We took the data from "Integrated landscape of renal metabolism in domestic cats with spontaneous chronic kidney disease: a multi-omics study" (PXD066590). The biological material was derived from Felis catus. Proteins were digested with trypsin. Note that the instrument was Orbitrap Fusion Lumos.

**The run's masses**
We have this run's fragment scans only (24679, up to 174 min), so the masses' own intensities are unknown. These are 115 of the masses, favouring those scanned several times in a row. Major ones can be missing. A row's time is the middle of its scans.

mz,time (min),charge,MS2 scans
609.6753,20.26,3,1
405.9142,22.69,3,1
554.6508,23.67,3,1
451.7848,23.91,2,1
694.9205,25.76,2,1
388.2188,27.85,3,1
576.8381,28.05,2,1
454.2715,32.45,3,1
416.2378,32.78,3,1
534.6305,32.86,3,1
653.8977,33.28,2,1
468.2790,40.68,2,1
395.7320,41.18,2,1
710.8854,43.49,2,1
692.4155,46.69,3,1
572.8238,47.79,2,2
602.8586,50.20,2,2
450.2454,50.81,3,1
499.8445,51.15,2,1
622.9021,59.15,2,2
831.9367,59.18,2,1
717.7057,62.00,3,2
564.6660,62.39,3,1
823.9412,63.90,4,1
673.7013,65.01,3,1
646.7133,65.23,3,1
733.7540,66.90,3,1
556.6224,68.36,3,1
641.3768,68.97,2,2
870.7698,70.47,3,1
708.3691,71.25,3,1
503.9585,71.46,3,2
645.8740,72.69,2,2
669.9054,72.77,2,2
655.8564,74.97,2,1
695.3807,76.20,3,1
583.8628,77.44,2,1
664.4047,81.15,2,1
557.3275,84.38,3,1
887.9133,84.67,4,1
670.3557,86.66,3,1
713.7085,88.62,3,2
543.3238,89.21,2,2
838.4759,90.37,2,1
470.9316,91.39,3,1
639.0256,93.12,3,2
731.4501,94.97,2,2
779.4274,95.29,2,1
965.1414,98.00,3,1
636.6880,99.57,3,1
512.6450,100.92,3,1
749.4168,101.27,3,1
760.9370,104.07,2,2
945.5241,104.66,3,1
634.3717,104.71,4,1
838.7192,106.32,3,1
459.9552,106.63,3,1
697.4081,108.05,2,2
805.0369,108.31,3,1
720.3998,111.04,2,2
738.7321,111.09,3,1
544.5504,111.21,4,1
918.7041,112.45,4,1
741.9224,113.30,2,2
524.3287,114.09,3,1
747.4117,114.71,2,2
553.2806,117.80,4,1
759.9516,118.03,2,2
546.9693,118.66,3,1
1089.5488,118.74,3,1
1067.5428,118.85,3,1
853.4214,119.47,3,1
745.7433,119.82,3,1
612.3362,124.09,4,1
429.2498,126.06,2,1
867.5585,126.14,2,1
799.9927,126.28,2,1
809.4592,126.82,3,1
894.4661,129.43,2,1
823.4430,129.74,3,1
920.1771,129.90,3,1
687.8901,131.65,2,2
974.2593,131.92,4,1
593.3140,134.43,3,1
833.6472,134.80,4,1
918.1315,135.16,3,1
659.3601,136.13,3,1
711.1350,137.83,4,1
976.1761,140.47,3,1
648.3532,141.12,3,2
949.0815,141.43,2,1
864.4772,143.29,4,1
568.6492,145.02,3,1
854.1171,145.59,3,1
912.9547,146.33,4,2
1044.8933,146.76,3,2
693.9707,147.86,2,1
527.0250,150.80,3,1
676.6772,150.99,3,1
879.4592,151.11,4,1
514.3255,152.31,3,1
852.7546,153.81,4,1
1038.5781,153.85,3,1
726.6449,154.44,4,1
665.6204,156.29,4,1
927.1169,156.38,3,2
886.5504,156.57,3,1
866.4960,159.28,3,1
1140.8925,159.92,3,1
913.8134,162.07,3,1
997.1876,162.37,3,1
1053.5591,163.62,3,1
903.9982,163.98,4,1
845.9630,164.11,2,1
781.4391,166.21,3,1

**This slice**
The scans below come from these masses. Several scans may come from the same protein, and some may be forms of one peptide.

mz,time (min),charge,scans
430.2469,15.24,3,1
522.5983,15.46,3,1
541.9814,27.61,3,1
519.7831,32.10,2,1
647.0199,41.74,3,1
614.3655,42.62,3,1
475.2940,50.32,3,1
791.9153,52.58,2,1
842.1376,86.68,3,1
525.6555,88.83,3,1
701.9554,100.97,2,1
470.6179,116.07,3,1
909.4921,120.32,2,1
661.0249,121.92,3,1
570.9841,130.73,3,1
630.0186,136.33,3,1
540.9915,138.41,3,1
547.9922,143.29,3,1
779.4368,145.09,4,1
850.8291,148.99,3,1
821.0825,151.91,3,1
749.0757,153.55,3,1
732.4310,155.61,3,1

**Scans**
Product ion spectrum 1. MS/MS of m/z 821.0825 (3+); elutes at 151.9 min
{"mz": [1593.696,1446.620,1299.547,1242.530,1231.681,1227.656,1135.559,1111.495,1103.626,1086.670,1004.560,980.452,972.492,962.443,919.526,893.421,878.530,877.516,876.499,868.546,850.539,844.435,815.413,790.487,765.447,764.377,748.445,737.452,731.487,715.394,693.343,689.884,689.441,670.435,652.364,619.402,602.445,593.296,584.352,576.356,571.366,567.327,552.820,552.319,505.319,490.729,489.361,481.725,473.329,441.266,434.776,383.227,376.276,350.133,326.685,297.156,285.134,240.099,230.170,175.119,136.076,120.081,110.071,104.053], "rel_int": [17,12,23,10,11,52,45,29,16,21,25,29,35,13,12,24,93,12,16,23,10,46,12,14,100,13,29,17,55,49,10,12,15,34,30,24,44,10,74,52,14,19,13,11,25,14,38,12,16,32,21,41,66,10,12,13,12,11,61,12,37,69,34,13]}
Annotated peaks: 376.276 = y1, 489.361 = y2, 602.445 = y3, 731.487 = y4, 868.546 = y5, 434.776 = y5(2+), 693.343 = b5, 764.377 = b6, 893.421 = b7, 980.452 = b8, 1111.495 = b9, 1242.530 = b10, 1299.547 = b11, 1446.620 = b12, 1593.696 = b13, 850.539 = y5-H2O, 962.443 = b8-H2O, 815.413 = prec-NH3(3+), 104.053 = immonium M, 110.071 = immonium H, 120.081 = immonium F, 136.076 = immonium Y, 230.170 = tag ion
Best hit: (tmt)-YGGEGAESMMGFFHELLK(tmt) [confident, 99%]
Source protein: 2-oxoadipate dehydrogenase complex component E1 (DHTKD1, A0ABI7Y358)

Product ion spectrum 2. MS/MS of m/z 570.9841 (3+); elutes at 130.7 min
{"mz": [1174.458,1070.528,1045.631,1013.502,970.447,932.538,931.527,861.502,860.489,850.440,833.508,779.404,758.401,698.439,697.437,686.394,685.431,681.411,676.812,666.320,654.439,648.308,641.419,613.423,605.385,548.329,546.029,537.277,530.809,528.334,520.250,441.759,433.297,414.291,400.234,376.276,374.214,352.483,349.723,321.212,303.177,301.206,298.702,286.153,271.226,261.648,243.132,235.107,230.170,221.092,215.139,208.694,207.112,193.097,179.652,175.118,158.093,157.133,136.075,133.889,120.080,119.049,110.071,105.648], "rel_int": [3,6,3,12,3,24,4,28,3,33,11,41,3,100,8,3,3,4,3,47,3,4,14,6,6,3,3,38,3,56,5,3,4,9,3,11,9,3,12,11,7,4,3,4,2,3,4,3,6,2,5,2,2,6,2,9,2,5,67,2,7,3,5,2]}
Annotated peaks: 175.118 = y1, 303.177 = y2, 374.214 = y3, 537.277 = y4, 666.320 = y5, 779.404 = y6, 850.440 = y7, 1013.502 = y8, 1070.528 = y9, 301.206 = b1, 414.291 = b2, 528.334 = b3, 641.419 = b4, 698.439 = b5, 861.502 = b6, 932.538 = b7, 1045.631 = b8, 158.093 = y1-NH3, 286.153 = y2-NH3, 520.250 = y4-NH3, 648.308 = y5-H2O, 681.411 = b5-NH3, 613.423 = a4, 833.508 = a6, 193.097 = int GY-CO, 207.112 = int YA-CO, 215.139 = int LE-CO, 221.092 = int GY, 235.107 = int YA, 243.132 = int LE, 136.075 = immonium Y, 230.170 = tag ion
Best hit: (tmt)-ALNLGYALEYAQR [confident, 99%]
Source protein: Collagen type VI alpha 3 chain (COL6A3, A0ABI7X184)

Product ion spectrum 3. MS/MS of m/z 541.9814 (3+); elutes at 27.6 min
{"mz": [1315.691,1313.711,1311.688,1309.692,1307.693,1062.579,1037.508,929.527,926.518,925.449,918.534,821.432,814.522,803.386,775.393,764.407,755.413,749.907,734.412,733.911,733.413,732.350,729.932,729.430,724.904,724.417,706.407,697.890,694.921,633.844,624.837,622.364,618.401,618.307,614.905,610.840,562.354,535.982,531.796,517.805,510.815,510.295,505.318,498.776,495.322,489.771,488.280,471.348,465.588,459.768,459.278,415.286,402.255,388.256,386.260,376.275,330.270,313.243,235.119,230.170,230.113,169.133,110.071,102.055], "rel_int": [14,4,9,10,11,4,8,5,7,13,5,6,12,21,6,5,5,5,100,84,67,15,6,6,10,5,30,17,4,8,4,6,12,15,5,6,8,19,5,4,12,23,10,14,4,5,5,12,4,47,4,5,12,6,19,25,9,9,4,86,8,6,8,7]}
Annotated peaks: 376.275 = y1, 562.354 = y2, 706.407 = y4, 821.432 = y5, 1037.508 = y7, 402.255 = b3(2+), 918.534 = b4, 459.768 = b4(2+), 488.280 = b5(2+), 1062.579 = b6, 531.796 = b6(2+), 624.837 = b7(2+), 535.982 = prec-H2O(3+), 102.055 = immonium E, 230.170 = tag ion
Best hit: (tmt)-K(tmt)SEDGSWK(tmt) [confident, 99%]
Source protein: Acyl-coenzyme A thioesterase THEM4 (THEM4, A0ABI7ZEE3)

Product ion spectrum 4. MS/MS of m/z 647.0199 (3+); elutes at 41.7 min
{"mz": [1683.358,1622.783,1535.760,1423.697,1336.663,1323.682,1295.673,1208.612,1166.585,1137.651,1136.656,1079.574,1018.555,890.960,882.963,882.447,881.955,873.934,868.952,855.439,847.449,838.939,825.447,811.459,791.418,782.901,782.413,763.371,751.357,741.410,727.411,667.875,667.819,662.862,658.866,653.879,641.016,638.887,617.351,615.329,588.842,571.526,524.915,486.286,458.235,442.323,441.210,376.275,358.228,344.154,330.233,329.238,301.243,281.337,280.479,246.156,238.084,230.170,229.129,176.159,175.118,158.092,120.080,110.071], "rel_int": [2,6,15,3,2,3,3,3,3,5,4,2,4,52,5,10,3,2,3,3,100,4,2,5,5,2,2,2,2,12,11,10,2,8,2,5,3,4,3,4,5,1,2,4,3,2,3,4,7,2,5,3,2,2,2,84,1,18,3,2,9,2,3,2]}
Annotated peaks: 175.118 = y1, 246.156 = y2, 458.235 = y4, 763.371 = y7, 662.862 = y10(2+), 791.418 = y12(2+), 358.228 = b1, 486.286 = b2, 615.329 = b3, 588.842 = b6(2+), 617.351 = b7(2+), 667.875 = b8(2+), 741.410 = b9(2+), 847.449 = b11(2+), 882.963 = b12(2+), 158.092 = y1-NH3, 229.129 = y2-NH3, 344.154 = y3-NH3, 441.210 = y4-NH3, 782.413 = y12-H2O(2+), 782.901 = y12-NH3(2+), 658.866 = b8-H2O(2+), 838.939 = b11-NH3(2+), 330.233 = a1, 641.016 = prec-H2O(3+), 120.080 = immonium F, 230.170 = tag ion
Best hit: (tmt)-QQEGFK(tmt)GTFPDAR [confident, 99%]
Source protein: RRM domain-containing protein (NONO, A0ABI7X1L1)

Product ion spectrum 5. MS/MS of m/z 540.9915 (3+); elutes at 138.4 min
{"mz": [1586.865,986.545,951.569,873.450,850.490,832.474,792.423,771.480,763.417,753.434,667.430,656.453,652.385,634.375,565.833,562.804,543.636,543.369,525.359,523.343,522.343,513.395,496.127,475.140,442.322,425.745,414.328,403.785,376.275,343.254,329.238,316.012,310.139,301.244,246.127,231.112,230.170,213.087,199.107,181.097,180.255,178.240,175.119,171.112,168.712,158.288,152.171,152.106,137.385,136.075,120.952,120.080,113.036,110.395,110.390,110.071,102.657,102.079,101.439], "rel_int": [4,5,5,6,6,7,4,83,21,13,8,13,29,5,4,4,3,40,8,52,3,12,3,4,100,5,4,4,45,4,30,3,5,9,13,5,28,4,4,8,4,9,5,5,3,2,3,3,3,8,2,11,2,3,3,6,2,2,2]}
Annotated peaks: 376.275 = y1, 523.343 = y2, 652.385 = y3, 753.434 = y4, 850.490 = y5, 425.745 = y5(2+), 329.238 = b1, 442.322 = b2, 543.369 = b3, 656.453 = b4, 771.480 = b5, 634.375 = y3-H2O, 832.474 = y5-H2O, 525.359 = b3-H2O, 951.569 = b7-H2O, 301.244 = a1, 414.328 = a2, 171.112 = int PT-CO, 181.097 = int PT-H2O, 199.107 = int PT, 213.087 = int DP, 120.080 = immonium F, 230.170 = tag ion
Best hit: (tmt)-VLTIDPTEFK(tmt) [confident, 99%]
Source protein: Coatomer subunit alpha (COPA, A0ABI7WVH3)

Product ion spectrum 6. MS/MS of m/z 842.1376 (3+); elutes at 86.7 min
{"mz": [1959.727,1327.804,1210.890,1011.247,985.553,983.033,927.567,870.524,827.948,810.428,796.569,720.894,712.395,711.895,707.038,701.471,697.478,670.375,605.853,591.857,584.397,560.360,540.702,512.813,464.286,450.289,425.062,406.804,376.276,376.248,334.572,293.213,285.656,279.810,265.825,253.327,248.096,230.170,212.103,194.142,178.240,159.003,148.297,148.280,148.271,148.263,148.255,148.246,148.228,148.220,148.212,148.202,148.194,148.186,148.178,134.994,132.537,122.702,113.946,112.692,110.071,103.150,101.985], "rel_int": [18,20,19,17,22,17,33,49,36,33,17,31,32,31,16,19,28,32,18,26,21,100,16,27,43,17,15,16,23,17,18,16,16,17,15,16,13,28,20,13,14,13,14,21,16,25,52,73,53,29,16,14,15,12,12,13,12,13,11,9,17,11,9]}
Annotated peaks: 376.276 = y1, 560.360 = y3, 870.524 = y6, 985.553 = y7, 701.471 = b2, 927.567 = b4, 464.286 = b4(2+), 512.813 = b5(2+), 605.853 = b6(2+), 670.375 = b7(2+), 720.894 = b8(2+), 827.948 = b10(2+), 983.033 = b13(2+), 711.895 = b8-H2O(2+), 230.170 = tag ion, 712.395 = b8-H2O(2+) M+1
Best hit: (tmt)-K(tmt)NPEPWETVDPNVPSK(tmt) [confident, 99%]
Source protein: NMES1 (C15orf48, A0ABI8A3M2)

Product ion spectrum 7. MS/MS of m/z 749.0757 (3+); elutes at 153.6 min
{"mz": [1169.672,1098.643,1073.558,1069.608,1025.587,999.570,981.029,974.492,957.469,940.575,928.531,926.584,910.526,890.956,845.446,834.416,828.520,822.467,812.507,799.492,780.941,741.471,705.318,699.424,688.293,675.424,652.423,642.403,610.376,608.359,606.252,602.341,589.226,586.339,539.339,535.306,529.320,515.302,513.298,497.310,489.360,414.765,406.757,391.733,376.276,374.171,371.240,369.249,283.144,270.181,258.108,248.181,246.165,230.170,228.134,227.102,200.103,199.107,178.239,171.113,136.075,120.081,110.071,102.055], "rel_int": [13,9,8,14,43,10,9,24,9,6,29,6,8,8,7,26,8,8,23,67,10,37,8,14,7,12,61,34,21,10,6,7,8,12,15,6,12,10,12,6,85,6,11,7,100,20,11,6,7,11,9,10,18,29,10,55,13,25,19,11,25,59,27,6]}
Annotated peaks: 376.276 = y1, 489.360 = y2, 652.423 = y3, 799.492 = y4, 928.531 = y5, 1025.587 = y6, 513.298 = y6(2+), 171.113 = b2, 270.181 = b3, 369.249 = b4, 497.310 = b5, 845.446 = b8, 974.492 = b9, 1073.558 = b10, 391.733 = y4-NH3(2+), 910.526 = y5-H2O, 957.469 = b9-NH3, 199.107 = int PE-CO, 227.102 = int PE, 228.134 = int VQ, 374.171 = int FPE, 102.055 = immonium E, 120.081 = immonium F, 136.075 = immonium Y, 230.170 = tag ion
Best hit: IGVVQFSNEVFPEFYLK(tmt) [confident, 99%]
Source protein: Collagen type VI alpha 3 chain (COL6A3, A0ABI7X184)

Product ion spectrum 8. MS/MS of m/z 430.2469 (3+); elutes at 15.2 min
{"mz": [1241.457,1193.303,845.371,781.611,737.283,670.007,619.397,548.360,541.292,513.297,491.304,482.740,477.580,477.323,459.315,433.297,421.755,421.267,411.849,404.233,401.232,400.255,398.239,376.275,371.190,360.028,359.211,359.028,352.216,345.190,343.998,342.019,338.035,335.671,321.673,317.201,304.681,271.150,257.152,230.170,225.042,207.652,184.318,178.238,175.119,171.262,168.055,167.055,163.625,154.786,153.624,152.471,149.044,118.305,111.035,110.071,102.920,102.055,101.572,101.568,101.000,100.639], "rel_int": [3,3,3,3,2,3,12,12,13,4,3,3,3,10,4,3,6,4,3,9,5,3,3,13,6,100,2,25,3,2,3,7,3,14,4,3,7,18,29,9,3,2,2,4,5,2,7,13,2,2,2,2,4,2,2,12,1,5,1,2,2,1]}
Annotated peaks: 376.275 = y1, 477.323 = y2, 548.360 = y3, 619.397 = y4, 317.201 = b1, 404.233 = b2, 541.292 = b3, 271.150 = b3(2+), 335.671 = b4(2+), 371.190 = b5(2+), 459.315 = y2-H2O, 513.297 = a3, 102.055 = immonium E, 110.071 = immonium H, 230.170 = tag ion
Best hit: (tmt)-SSHEAATK(tmt) [confident, 99%]
Source protein: Dehydrogenase/reductase 7 (DHRS7, A0ABI7ZD10)

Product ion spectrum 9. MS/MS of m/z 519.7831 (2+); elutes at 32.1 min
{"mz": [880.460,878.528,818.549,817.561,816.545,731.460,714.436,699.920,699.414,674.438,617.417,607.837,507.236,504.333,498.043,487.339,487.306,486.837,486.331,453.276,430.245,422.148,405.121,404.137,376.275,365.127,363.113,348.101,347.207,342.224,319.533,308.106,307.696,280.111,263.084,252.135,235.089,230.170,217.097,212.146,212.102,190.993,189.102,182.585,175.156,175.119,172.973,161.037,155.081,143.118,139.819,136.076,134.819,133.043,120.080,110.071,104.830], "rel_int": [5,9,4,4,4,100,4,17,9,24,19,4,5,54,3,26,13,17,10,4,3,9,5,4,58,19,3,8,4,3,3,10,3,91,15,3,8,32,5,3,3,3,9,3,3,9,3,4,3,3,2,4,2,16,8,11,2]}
Annotated peaks: 376.275 = y1, 504.333 = y2, 617.417 = y3, 674.438 = y4, 731.460 = y5, 878.528 = y6, 308.106 = b2, 365.127 = b3, 422.148 = b4, 487.306 = y2-NH3, 714.436 = y5-NH3, 404.137 = b4-H2O, 133.043 = a1, 280.111 = a2, 120.080 = immonium F, 230.170 = tag ion
Best hit: C(cam)FGGLQK(tmt) [confident, 99%]
Source protein: S-formylglutathione hydrolase (ESD, A0ABI7ZFB1)

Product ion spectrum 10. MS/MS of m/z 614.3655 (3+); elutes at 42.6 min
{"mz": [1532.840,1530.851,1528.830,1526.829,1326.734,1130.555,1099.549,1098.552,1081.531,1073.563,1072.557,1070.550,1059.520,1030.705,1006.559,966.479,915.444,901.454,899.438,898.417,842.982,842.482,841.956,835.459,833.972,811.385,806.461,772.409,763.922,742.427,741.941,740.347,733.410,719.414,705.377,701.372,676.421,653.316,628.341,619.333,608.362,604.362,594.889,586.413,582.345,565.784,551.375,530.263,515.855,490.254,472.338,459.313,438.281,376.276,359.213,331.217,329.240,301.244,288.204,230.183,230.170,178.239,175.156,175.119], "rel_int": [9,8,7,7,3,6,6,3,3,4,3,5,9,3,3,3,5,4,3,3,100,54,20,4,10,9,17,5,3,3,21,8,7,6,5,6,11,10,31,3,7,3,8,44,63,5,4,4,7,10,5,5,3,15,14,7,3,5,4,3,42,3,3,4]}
Annotated peaks: 376.276 = y1, 586.413 = y3, 472.338 = y4(2+), 1030.705 = y5, 515.855 = y5(2+), 551.375 = y6(2+), 594.889 = y7(2+), 676.421 = y8(2+), 741.941 = y9(2+), 359.213 = b1, 490.254 = b2, 653.316 = b3, 740.347 = b4, 811.385 = b5, 898.417 = b6, 628.341 = b7(2+), 733.410 = b9(2+), 619.333 = b7-H2O(2+), 331.217 = a1, 608.362 = prec-H2O(3+), 230.170 = tag ion
Best hit: (tmt)-EMYSASK(tmt)PLK(tmt) [confident, 99%]
Source protein: S-adenosyl-L-homocysteine hydrolase NAD binding domain-containing protein (AHCY, A0ABI7Z0G6)

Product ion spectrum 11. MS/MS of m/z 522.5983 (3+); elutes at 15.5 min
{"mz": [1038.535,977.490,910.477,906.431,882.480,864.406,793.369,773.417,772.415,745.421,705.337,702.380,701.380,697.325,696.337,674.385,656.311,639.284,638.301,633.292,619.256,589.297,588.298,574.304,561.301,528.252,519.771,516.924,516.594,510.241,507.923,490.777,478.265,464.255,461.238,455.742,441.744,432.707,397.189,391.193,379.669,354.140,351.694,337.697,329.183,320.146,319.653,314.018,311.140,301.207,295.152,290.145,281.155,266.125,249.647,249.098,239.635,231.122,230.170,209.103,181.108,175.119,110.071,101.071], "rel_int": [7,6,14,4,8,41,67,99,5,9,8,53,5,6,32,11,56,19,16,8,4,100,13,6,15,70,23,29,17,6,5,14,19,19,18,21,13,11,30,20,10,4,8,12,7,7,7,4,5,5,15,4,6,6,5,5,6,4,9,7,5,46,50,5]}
Annotated peaks: 175.119 = y1, 290.145 = y2, 391.193 = y3, 528.252 = y4, 656.311 = y5, 793.369 = y6, 397.189 = y6(2+), 864.406 = y7, 432.707 = y7(2+), 977.490 = y8, 633.292 = y10(2+), 301.207 = b1, 461.238 = b2, 589.297 = b3, 702.380 = b4, 773.417 = b5, 910.477 = b6, 455.742 = b6(2+), 1038.535 = b7, 519.771 = b7(2+), 588.298 = b8(2+), 696.337 = b10(2+), 510.241 = y4-H2O, 638.301 = y5-H2O, 639.284 = y5-NH3, 319.653 = y5-H2O(2+), 320.146 = y5-NH3(2+), 561.301 = a3, 674.385 = a4, 745.421 = a5, 882.480 = a6, 516.594 = prec-H2O(3+), 516.924 = prec-NH3(3+), 181.108 = int AH-CO, 209.103 = int AH, 266.125 = int HQ, 354.140 = int HTD, 101.071 = immonium Q, 110.071 = immonium H, 230.170 = tag ion
Best hit: (tmt)-AC(cam)QIAHQHTDR [confident, 99%]
Source protein: Cytochrome P450 family 4 subfamily A member 11 (CYP4A11, A0ABI7ZPL5)

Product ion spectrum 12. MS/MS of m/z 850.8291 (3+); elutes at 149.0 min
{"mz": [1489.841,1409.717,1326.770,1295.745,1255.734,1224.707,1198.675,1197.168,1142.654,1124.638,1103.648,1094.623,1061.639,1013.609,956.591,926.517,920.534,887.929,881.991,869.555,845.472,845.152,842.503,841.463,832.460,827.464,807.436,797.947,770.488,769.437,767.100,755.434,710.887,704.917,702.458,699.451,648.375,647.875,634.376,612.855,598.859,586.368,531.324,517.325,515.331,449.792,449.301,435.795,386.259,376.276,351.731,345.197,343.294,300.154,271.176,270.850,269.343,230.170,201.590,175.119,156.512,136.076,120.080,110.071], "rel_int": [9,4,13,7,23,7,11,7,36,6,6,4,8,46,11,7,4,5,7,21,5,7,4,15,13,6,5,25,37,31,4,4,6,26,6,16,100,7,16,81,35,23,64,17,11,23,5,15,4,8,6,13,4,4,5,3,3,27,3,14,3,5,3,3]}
Annotated peaks: 175.119 = y1, 515.331 = y5, 586.368 = y6, 699.451 = y7, 770.488 = y8, 869.555 = y9, 956.591 = y10, 1013.609 = y11, 1142.654 = y12, 1255.734 = y13, 1326.770 = y14, 1489.841 = y15, 1103.648 = y19(2+), 345.197 = b1, 702.458 = b2, 351.731 = b2(2+), 449.792 = b4(2+), 1061.639 = b5, 531.324 = b5(2+), 1224.707 = b6, 612.855 = b6(2+), 1295.745 = b7, 648.375 = b7(2+), 704.917 = b8(2+), 769.437 = b9(2+), 797.947 = b10(2+), 841.463 = b11(2+), 926.517 = b13(2+), 271.176 = y2-NH3, 1124.638 = y12-H2O, 832.460 = b11-H2O(2+), 881.991 = b12-H2O(2+), 845.152 = prec-NH3(3+), 300.154 = int LEG, 136.076 = immonium Y, 230.170 = tag ion
Best hit: (tmt)-DK(tmt)PVYYALEGSVAIAGAVIR [confident, 99%]
Source protein: glycerol kinase (GK, A0ABI7YSC8)

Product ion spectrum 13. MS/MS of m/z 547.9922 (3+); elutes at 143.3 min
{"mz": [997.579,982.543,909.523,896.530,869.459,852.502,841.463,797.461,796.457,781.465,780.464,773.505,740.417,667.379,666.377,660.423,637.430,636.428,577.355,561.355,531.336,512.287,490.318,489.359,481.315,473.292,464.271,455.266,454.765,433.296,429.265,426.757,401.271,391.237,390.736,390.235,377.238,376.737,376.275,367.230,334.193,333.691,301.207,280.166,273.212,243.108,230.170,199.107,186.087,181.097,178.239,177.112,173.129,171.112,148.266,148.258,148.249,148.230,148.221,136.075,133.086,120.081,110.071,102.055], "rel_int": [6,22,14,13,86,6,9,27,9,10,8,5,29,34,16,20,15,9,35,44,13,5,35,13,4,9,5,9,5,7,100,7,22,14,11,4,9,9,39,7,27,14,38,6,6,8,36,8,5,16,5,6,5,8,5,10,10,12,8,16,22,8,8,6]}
Annotated peaks: 376.275 = y1, 490.318 = y2, 561.355 = y3, 660.423 = y4, 773.505 = y5, 464.271 = b2, 577.355 = b3, 740.417 = b4, 869.459 = b5, 982.543 = b6, 473.292 = y2-NH3, 841.463 = a5, 102.055 = immonium E, 120.081 = immonium F, 136.075 = immonium Y, 230.170 = tag ion
Best hit: (tmt)-SFLYEIVANK(tmt) [confident, 98%]
Source protein: Deoxynucleoside triphosphate triphosphohydrolase SAMHD1 (SAMHD1, M3WHZ0)

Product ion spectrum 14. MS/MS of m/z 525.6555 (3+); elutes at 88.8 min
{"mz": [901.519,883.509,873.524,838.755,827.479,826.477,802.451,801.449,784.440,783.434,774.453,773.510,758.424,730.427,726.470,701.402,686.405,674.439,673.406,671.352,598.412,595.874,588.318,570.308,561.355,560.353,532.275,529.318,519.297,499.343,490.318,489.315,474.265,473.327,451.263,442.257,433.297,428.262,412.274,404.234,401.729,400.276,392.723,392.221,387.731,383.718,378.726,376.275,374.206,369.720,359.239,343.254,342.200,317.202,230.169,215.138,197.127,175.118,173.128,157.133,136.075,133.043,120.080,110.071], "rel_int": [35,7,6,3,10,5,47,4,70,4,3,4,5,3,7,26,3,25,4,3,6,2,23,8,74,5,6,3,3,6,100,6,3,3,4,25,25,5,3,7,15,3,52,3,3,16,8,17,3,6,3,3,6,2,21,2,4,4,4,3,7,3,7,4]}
Annotated peaks: 376.275 = y1, 433.297 = y2, 490.318 = y3, 561.355 = y4, 674.439 = y5, 773.510 = y6, 317.202 = b1, 404.234 = b2, 588.318 = b4, 701.402 = b5, 802.451 = b6, 901.519 = b7, 570.308 = b4-H2O, 784.440 = b6-H2O, 883.509 = b7-H2O, 673.406 = a5, 774.453 = a6, 873.524 = a7, 197.127 = int LT-H2O, 215.138 = int LT, 230.169 = tag ion
Best hit: (tmt)-SSPSLTVLAGGK(tmt) [confident, 99%]
Source protein: Multifunctional fusion protein (ALDH4A1, A0ABI7YPM2)

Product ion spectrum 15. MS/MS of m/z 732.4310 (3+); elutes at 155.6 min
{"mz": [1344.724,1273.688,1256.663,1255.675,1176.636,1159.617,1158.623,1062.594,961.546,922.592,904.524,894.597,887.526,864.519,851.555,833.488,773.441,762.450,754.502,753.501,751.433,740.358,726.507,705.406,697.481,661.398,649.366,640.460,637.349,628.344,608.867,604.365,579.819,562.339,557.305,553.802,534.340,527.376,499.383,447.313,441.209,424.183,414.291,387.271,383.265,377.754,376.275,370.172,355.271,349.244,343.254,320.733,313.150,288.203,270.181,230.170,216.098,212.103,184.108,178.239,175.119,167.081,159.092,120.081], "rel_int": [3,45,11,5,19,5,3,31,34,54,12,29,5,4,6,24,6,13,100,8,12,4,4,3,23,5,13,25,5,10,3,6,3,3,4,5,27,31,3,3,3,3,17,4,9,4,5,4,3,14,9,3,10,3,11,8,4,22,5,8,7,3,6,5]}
Annotated peaks: 175.119 = y1, 288.203 = y2, 387.271 = y3, 534.340 = y4, 649.366 = y5, 762.450 = y6, 833.488 = y7, 904.524 = y8, 961.546 = y9, 1062.594 = y10, 1176.636 = y11, 1273.688 = y12, 637.349 = y12(2+), 1344.724 = y13, 343.254 = b1, 414.291 = b2, 527.376 = b3, 640.460 = b4, 697.481 = b5, 754.502 = b6, 851.555 = b7, 922.592 = b8, 1158.623 = y11-H2O, 1159.617 = y11-NH3, 579.819 = y11-H2O(2+), 1255.675 = y12-H2O, 1256.663 = y12-NH3, 628.344 = y12-H2O(2+), 499.383 = a3, 726.507 = a6, 894.597 = a8, 184.108 = int PN-CO, 212.103 = int PN, 216.098 = int NT, 313.150 = int PNT, 370.172 = int PNTG, 441.209 = int PNTGA, 120.081 = immonium F, 230.170 = tag ion
Best hit: (tmt)-LALLGGPAPNTGAALDFVLR [confident, 99%]
Source protein: Collagen type VI alpha 3 chain (COL6A3, A0ABI7X184)

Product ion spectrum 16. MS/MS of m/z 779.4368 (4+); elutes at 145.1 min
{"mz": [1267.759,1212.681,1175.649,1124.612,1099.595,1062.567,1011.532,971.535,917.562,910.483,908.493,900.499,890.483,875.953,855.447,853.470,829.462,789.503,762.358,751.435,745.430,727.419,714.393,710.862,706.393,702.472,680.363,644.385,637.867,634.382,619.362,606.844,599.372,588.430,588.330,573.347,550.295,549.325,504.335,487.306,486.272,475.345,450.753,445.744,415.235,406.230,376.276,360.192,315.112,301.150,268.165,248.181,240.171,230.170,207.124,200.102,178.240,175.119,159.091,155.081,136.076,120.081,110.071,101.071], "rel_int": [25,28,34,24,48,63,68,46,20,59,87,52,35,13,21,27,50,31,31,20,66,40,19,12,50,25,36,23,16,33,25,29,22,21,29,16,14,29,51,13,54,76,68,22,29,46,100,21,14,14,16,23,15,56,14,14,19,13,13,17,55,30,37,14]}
Annotated peaks: 376.276 = y1, 475.345 = y2, 588.430 = y3, 702.472 = y4, 789.503 = y5, 917.562 = y6, 1267.759 = y10, 634.382 = y10(2+), 714.393 = y11(2+), 573.347 = b3, 644.385 = b4, 745.430 = b5, 908.493 = b6, 1062.567 = b8, 1175.649 = b9, 727.419 = b5-H2O, 890.483 = b6-H2O, 268.165 = int PGI, 301.150 = int VSN, 315.112 = int C(cam)PG, 101.071 = immonium Q, 136.076 = immonium Y, 230.170 = tag ion
Best hit: (tmt)-TELATYPGIVVSNIC(cam)PGPVQSNIVK(tmt) [confident, 99%]
Source protein: Dehydrogenase/reductase 7 (DHRS7, A0ABI7ZD10)

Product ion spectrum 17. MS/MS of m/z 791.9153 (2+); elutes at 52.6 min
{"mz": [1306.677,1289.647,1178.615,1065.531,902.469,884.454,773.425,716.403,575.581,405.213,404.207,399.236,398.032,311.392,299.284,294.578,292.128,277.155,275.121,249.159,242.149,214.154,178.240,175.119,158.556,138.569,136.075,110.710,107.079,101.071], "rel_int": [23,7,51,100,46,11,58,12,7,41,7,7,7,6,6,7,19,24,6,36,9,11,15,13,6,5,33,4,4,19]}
Annotated peaks: no ion series assigned
Best hit: not identified

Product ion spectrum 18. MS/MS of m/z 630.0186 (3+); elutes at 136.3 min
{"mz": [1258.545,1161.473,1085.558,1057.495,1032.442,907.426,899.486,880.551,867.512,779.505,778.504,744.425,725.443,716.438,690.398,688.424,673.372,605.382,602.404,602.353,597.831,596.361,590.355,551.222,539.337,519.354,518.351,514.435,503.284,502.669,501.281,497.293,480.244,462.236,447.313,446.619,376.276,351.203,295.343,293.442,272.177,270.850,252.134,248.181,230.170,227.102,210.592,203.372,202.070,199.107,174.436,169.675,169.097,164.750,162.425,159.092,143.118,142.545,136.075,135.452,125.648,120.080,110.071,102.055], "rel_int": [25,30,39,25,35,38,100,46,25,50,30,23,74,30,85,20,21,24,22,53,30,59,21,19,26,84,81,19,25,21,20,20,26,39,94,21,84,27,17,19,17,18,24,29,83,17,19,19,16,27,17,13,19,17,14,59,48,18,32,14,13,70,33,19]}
Annotated peaks: 376.276 = y1, 447.313 = y2, 690.398 = y4, 503.284 = b2, 602.353 = b3, 899.486 = b6, 1085.558 = b7, 673.372 = y4-NH3, 102.055 = immonium E, 159.092 = immonium W, 230.170 = tag ion
Best hit: (tmt)-LC(cam)VPAEWINEAK(tmt) [confident, 99%]
Source protein: Nuclear pore complex protein Nup98-Nup96 (NUP98, A0ABI7ZT85)

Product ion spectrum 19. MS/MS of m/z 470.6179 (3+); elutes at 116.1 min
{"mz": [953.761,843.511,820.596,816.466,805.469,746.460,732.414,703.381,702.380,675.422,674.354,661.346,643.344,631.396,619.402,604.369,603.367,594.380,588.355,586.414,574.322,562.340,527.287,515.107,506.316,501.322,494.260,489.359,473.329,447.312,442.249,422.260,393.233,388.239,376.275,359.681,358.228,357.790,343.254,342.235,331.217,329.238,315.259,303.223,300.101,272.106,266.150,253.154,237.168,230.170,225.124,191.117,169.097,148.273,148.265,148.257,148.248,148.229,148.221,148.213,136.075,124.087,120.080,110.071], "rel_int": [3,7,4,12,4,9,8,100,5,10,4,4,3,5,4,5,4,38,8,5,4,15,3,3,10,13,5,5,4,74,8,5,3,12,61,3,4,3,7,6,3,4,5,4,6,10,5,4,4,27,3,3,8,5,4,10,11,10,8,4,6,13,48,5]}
Annotated peaks: 376.275 = y1, 447.312 = y2, 594.380 = y3, 331.217 = b1, 388.239 = b2, 501.322 = b3, 588.355 = b4, 703.381 = b5, 816.466 = b6, 805.469 = y5-NH3, 303.223 = a1, 473.329 = a3, 120.080 = immonium F, 230.170 = tag ion
Best hit: (tmt)-TGISDIFAK(tmt) [confident, 99%]
Source protein: Nucleolin (NCL, A0ABI7ZIZ4)

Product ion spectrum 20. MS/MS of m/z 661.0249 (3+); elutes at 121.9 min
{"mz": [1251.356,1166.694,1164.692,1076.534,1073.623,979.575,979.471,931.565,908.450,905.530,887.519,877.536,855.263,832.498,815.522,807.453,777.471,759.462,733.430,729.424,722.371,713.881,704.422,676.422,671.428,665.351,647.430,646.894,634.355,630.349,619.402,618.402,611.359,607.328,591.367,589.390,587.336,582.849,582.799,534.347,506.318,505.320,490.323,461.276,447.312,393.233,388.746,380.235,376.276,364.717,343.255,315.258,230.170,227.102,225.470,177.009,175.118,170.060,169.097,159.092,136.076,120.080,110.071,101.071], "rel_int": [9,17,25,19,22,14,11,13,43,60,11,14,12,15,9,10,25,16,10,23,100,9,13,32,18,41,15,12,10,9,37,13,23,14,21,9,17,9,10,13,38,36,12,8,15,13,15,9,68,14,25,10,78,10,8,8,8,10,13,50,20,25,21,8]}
Annotated peaks: 376.276 = y1, 505.320 = y2, 665.351 = y3, 722.371 = y4, 908.450 = y5, 1076.534 = y7, 393.233 = b1, 506.318 = b2, 619.402 = b3, 676.422 = b4, 777.471 = b5, 905.530 = b6, 1073.623 = b8, 759.462 = b5-H2O, 887.519 = b6-H2O, 877.536 = a6, 169.097 = int PA, 101.071 = immonium Q, 136.076 = immonium Y, 159.092 = immonium W, 230.170 = tag ion
Best hit: (tmt)-YLLGTQPAWGC(cam)EK(tmt) [confident, 99%]
Source protein: Alpha-MPP (PMPCA, A0ABI8A4T2)
Apparently also in the isolation window: (tmt)-IFVDIEK(tmt) (2+, m/z 661.41): 490.323 = b2, 589.390 = b3, 618.402 = y3, 704.422 = b4, 733.430 = y4, 832.498 = y5

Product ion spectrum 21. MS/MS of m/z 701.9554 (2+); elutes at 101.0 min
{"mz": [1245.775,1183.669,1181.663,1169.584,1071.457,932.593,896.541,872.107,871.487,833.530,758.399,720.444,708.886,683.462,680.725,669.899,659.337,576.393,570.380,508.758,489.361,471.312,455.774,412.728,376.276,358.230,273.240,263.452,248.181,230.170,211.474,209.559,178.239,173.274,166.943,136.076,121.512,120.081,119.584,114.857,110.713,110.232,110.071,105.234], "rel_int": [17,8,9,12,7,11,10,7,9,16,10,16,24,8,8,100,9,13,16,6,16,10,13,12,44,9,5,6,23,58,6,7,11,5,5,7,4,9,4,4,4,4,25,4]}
Annotated peaks: 376.276 = y1, 489.361 = y2, 576.393 = y3, 720.444 = y5, 833.530 = y6, 932.593 = y7, 358.230 = b2, 471.312 = b3, 570.380 = b4, 683.462 = b5, 896.541 = b8-H2O, 230.170 = tag ion
Best hit: (tmt)-GALVLGSSLK(tmt) [confident, 99%]
Source protein: glycogenin glucosyltransferase (GYG1, A0ABI7YEY8)

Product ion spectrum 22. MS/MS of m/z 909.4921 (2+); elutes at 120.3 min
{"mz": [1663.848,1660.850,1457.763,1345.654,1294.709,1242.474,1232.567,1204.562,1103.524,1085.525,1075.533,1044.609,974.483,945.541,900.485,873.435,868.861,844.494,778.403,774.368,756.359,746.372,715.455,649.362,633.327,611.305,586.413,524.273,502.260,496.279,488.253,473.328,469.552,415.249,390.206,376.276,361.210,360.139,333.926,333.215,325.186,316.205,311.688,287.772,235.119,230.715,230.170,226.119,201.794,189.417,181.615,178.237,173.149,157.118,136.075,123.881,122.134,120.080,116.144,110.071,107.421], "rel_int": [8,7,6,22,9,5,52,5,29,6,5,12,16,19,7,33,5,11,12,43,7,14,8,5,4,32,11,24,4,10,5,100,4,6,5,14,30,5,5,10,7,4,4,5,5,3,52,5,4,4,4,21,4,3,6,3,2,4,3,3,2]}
Annotated peaks: 376.276 = y1, 473.328 = y2, 586.413 = y3, 715.455 = y4, 844.494 = y5, 945.541 = y6, 1044.609 = y7, 1294.709 = y9, 1457.763 = y10, 361.210 = b1, 524.273 = b2, 611.305 = b3, 774.368 = b4, 873.435 = b5, 974.483 = b6, 1103.524 = b7, 1232.567 = b8, 1345.654 = b9, 756.359 = b4-H2O, 1085.525 = b7-H2O, 333.215 = a1, 496.279 = a2, 746.372 = a4, 1075.533 = a7, 900.485 = prec-H2O(2+), 360.139 = int TEE, 136.075 = immonium Y, 230.170 = tag ion
Best hit: (tmt)-MYSYVTEELPK(tmt) [confident, 99%]
Source protein: S-formylglutathione hydrolase (ESD, A0ABI7ZFB1)

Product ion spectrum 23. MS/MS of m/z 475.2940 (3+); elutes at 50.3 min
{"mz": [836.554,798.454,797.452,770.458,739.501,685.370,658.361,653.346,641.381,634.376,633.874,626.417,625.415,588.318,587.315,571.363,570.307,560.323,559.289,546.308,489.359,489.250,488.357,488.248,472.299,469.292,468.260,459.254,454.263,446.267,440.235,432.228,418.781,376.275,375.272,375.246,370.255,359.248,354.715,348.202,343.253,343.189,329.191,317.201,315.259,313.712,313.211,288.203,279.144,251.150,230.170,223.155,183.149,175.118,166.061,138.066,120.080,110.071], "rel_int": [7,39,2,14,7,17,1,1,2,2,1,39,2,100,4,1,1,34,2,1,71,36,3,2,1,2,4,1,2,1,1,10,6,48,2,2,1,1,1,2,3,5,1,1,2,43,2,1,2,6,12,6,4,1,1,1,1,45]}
Annotated peaks: 376.275 = y1, 489.359 = y2, 626.417 = y3, 313.712 = y3(2+), 739.501 = y4, 370.255 = y4(2+), 836.554 = y5, 418.781 = y5(2+), 317.201 = b1, 432.228 = b2, 489.250 = b3, 588.318 = b4, 685.370 = b5, 798.454 = b6, 468.260 = b7(2+), 359.248 = y1-NH3, 570.307 = b4-H2O, 459.254 = b7-H2O(2+), 560.323 = a4, 770.458 = a6, 469.292 = prec-H2O(3+), 223.155 = int IH-CO, 251.150 = int IH, 348.202 = int PIH, 110.071 = immonium H, 230.170 = tag ion
Best hit: (tmt)-SDGVPIHLK(tmt) [confident, 99%]
Source protein: BTB domain-containing protein (COX7A2L, A0ABI7Z372)

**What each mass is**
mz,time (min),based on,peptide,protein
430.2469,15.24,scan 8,(tmt)-SSHEAATK(tmt),DHRS7
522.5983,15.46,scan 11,(tmt)-AC(cam)QIAHQHTDR,CYP4A11
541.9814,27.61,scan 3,(tmt)-K(tmt)SEDGSWK(tmt),THEM4
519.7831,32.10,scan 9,C(cam)FGGLQK(tmt),ESD
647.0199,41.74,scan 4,(tmt)-QQEGFK(tmt)GTFPDAR,NONO
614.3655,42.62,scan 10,(tmt)-EMYSASK(tmt)PLK(tmt),AHCY
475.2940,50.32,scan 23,(tmt)-SDGVPIHLK(tmt),COX7A2L
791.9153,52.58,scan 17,no label,-
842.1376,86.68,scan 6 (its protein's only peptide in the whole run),(tmt)-K(tmt)NPEPWETVDPNVPSK(tmt),C15orf48 (rests on one peptide)
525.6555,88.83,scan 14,(tmt)-SSPSLTVLAGGK(tmt),ALDH4A1
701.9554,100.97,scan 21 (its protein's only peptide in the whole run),(tmt)-GALVLGSSLK(tmt),GYG1 (rests on one peptide)
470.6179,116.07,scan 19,(tmt)-TGISDIFAK(tmt),NCL
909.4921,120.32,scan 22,(tmt)-MYSYVTEELPK(tmt),ESD
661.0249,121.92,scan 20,(tmt)-YLLGTQPAWGC(cam)EK(tmt),PMPCA
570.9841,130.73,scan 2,(tmt)-ALNLGYALEYAQR,COL6A3
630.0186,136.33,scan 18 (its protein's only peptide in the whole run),(tmt)-LC(cam)VPAEWINEAK(tmt),NUP98 (rests on one peptide)
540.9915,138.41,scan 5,(tmt)-VLTIDPTEFK(tmt),COPA
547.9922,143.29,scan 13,(tmt)-SFLYEIVANK(tmt),SAMHD1
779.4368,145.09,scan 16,(tmt)-TELATYPGIVVSNIC(cam)PGPVQSNIVK(tmt),DHRS7
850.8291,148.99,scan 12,(tmt)-DK(tmt)PVYYALEGSVAIAGAVIR,glycerol kinase (A0ABI7YSC8)
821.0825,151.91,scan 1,(tmt)-YGGEGAESMMGFFHELLK(tmt),DHTKD1
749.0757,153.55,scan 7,IGVVQFSNEVFPEFYLK(tmt),COL6A3
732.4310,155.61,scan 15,(tmt)-LALLGGPAPNTGAALDFVLR,COL6A3

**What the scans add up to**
- Scans 2, 7 and 15: 3 peptides of Collagen type VI alpha 3 chain (COL6A3, A0ABI7X184). These scans cover residues 707-719, 892-911 and 1269-1285 of its 2972 residues.
- Scans 8 and 16: 2 peptides of Dehydrogenase/reductase 7 (DHRS7, A0ABI7ZD10). These scans cover residues 116-123 and 219-243 of its 339 residues.
- Scans 9 and 22: 2 peptides of S-formylglutathione hydrolase (ESD, A0ABI7ZFB1). These scans cover residues 11-17 and 120-130 of its 282 residues.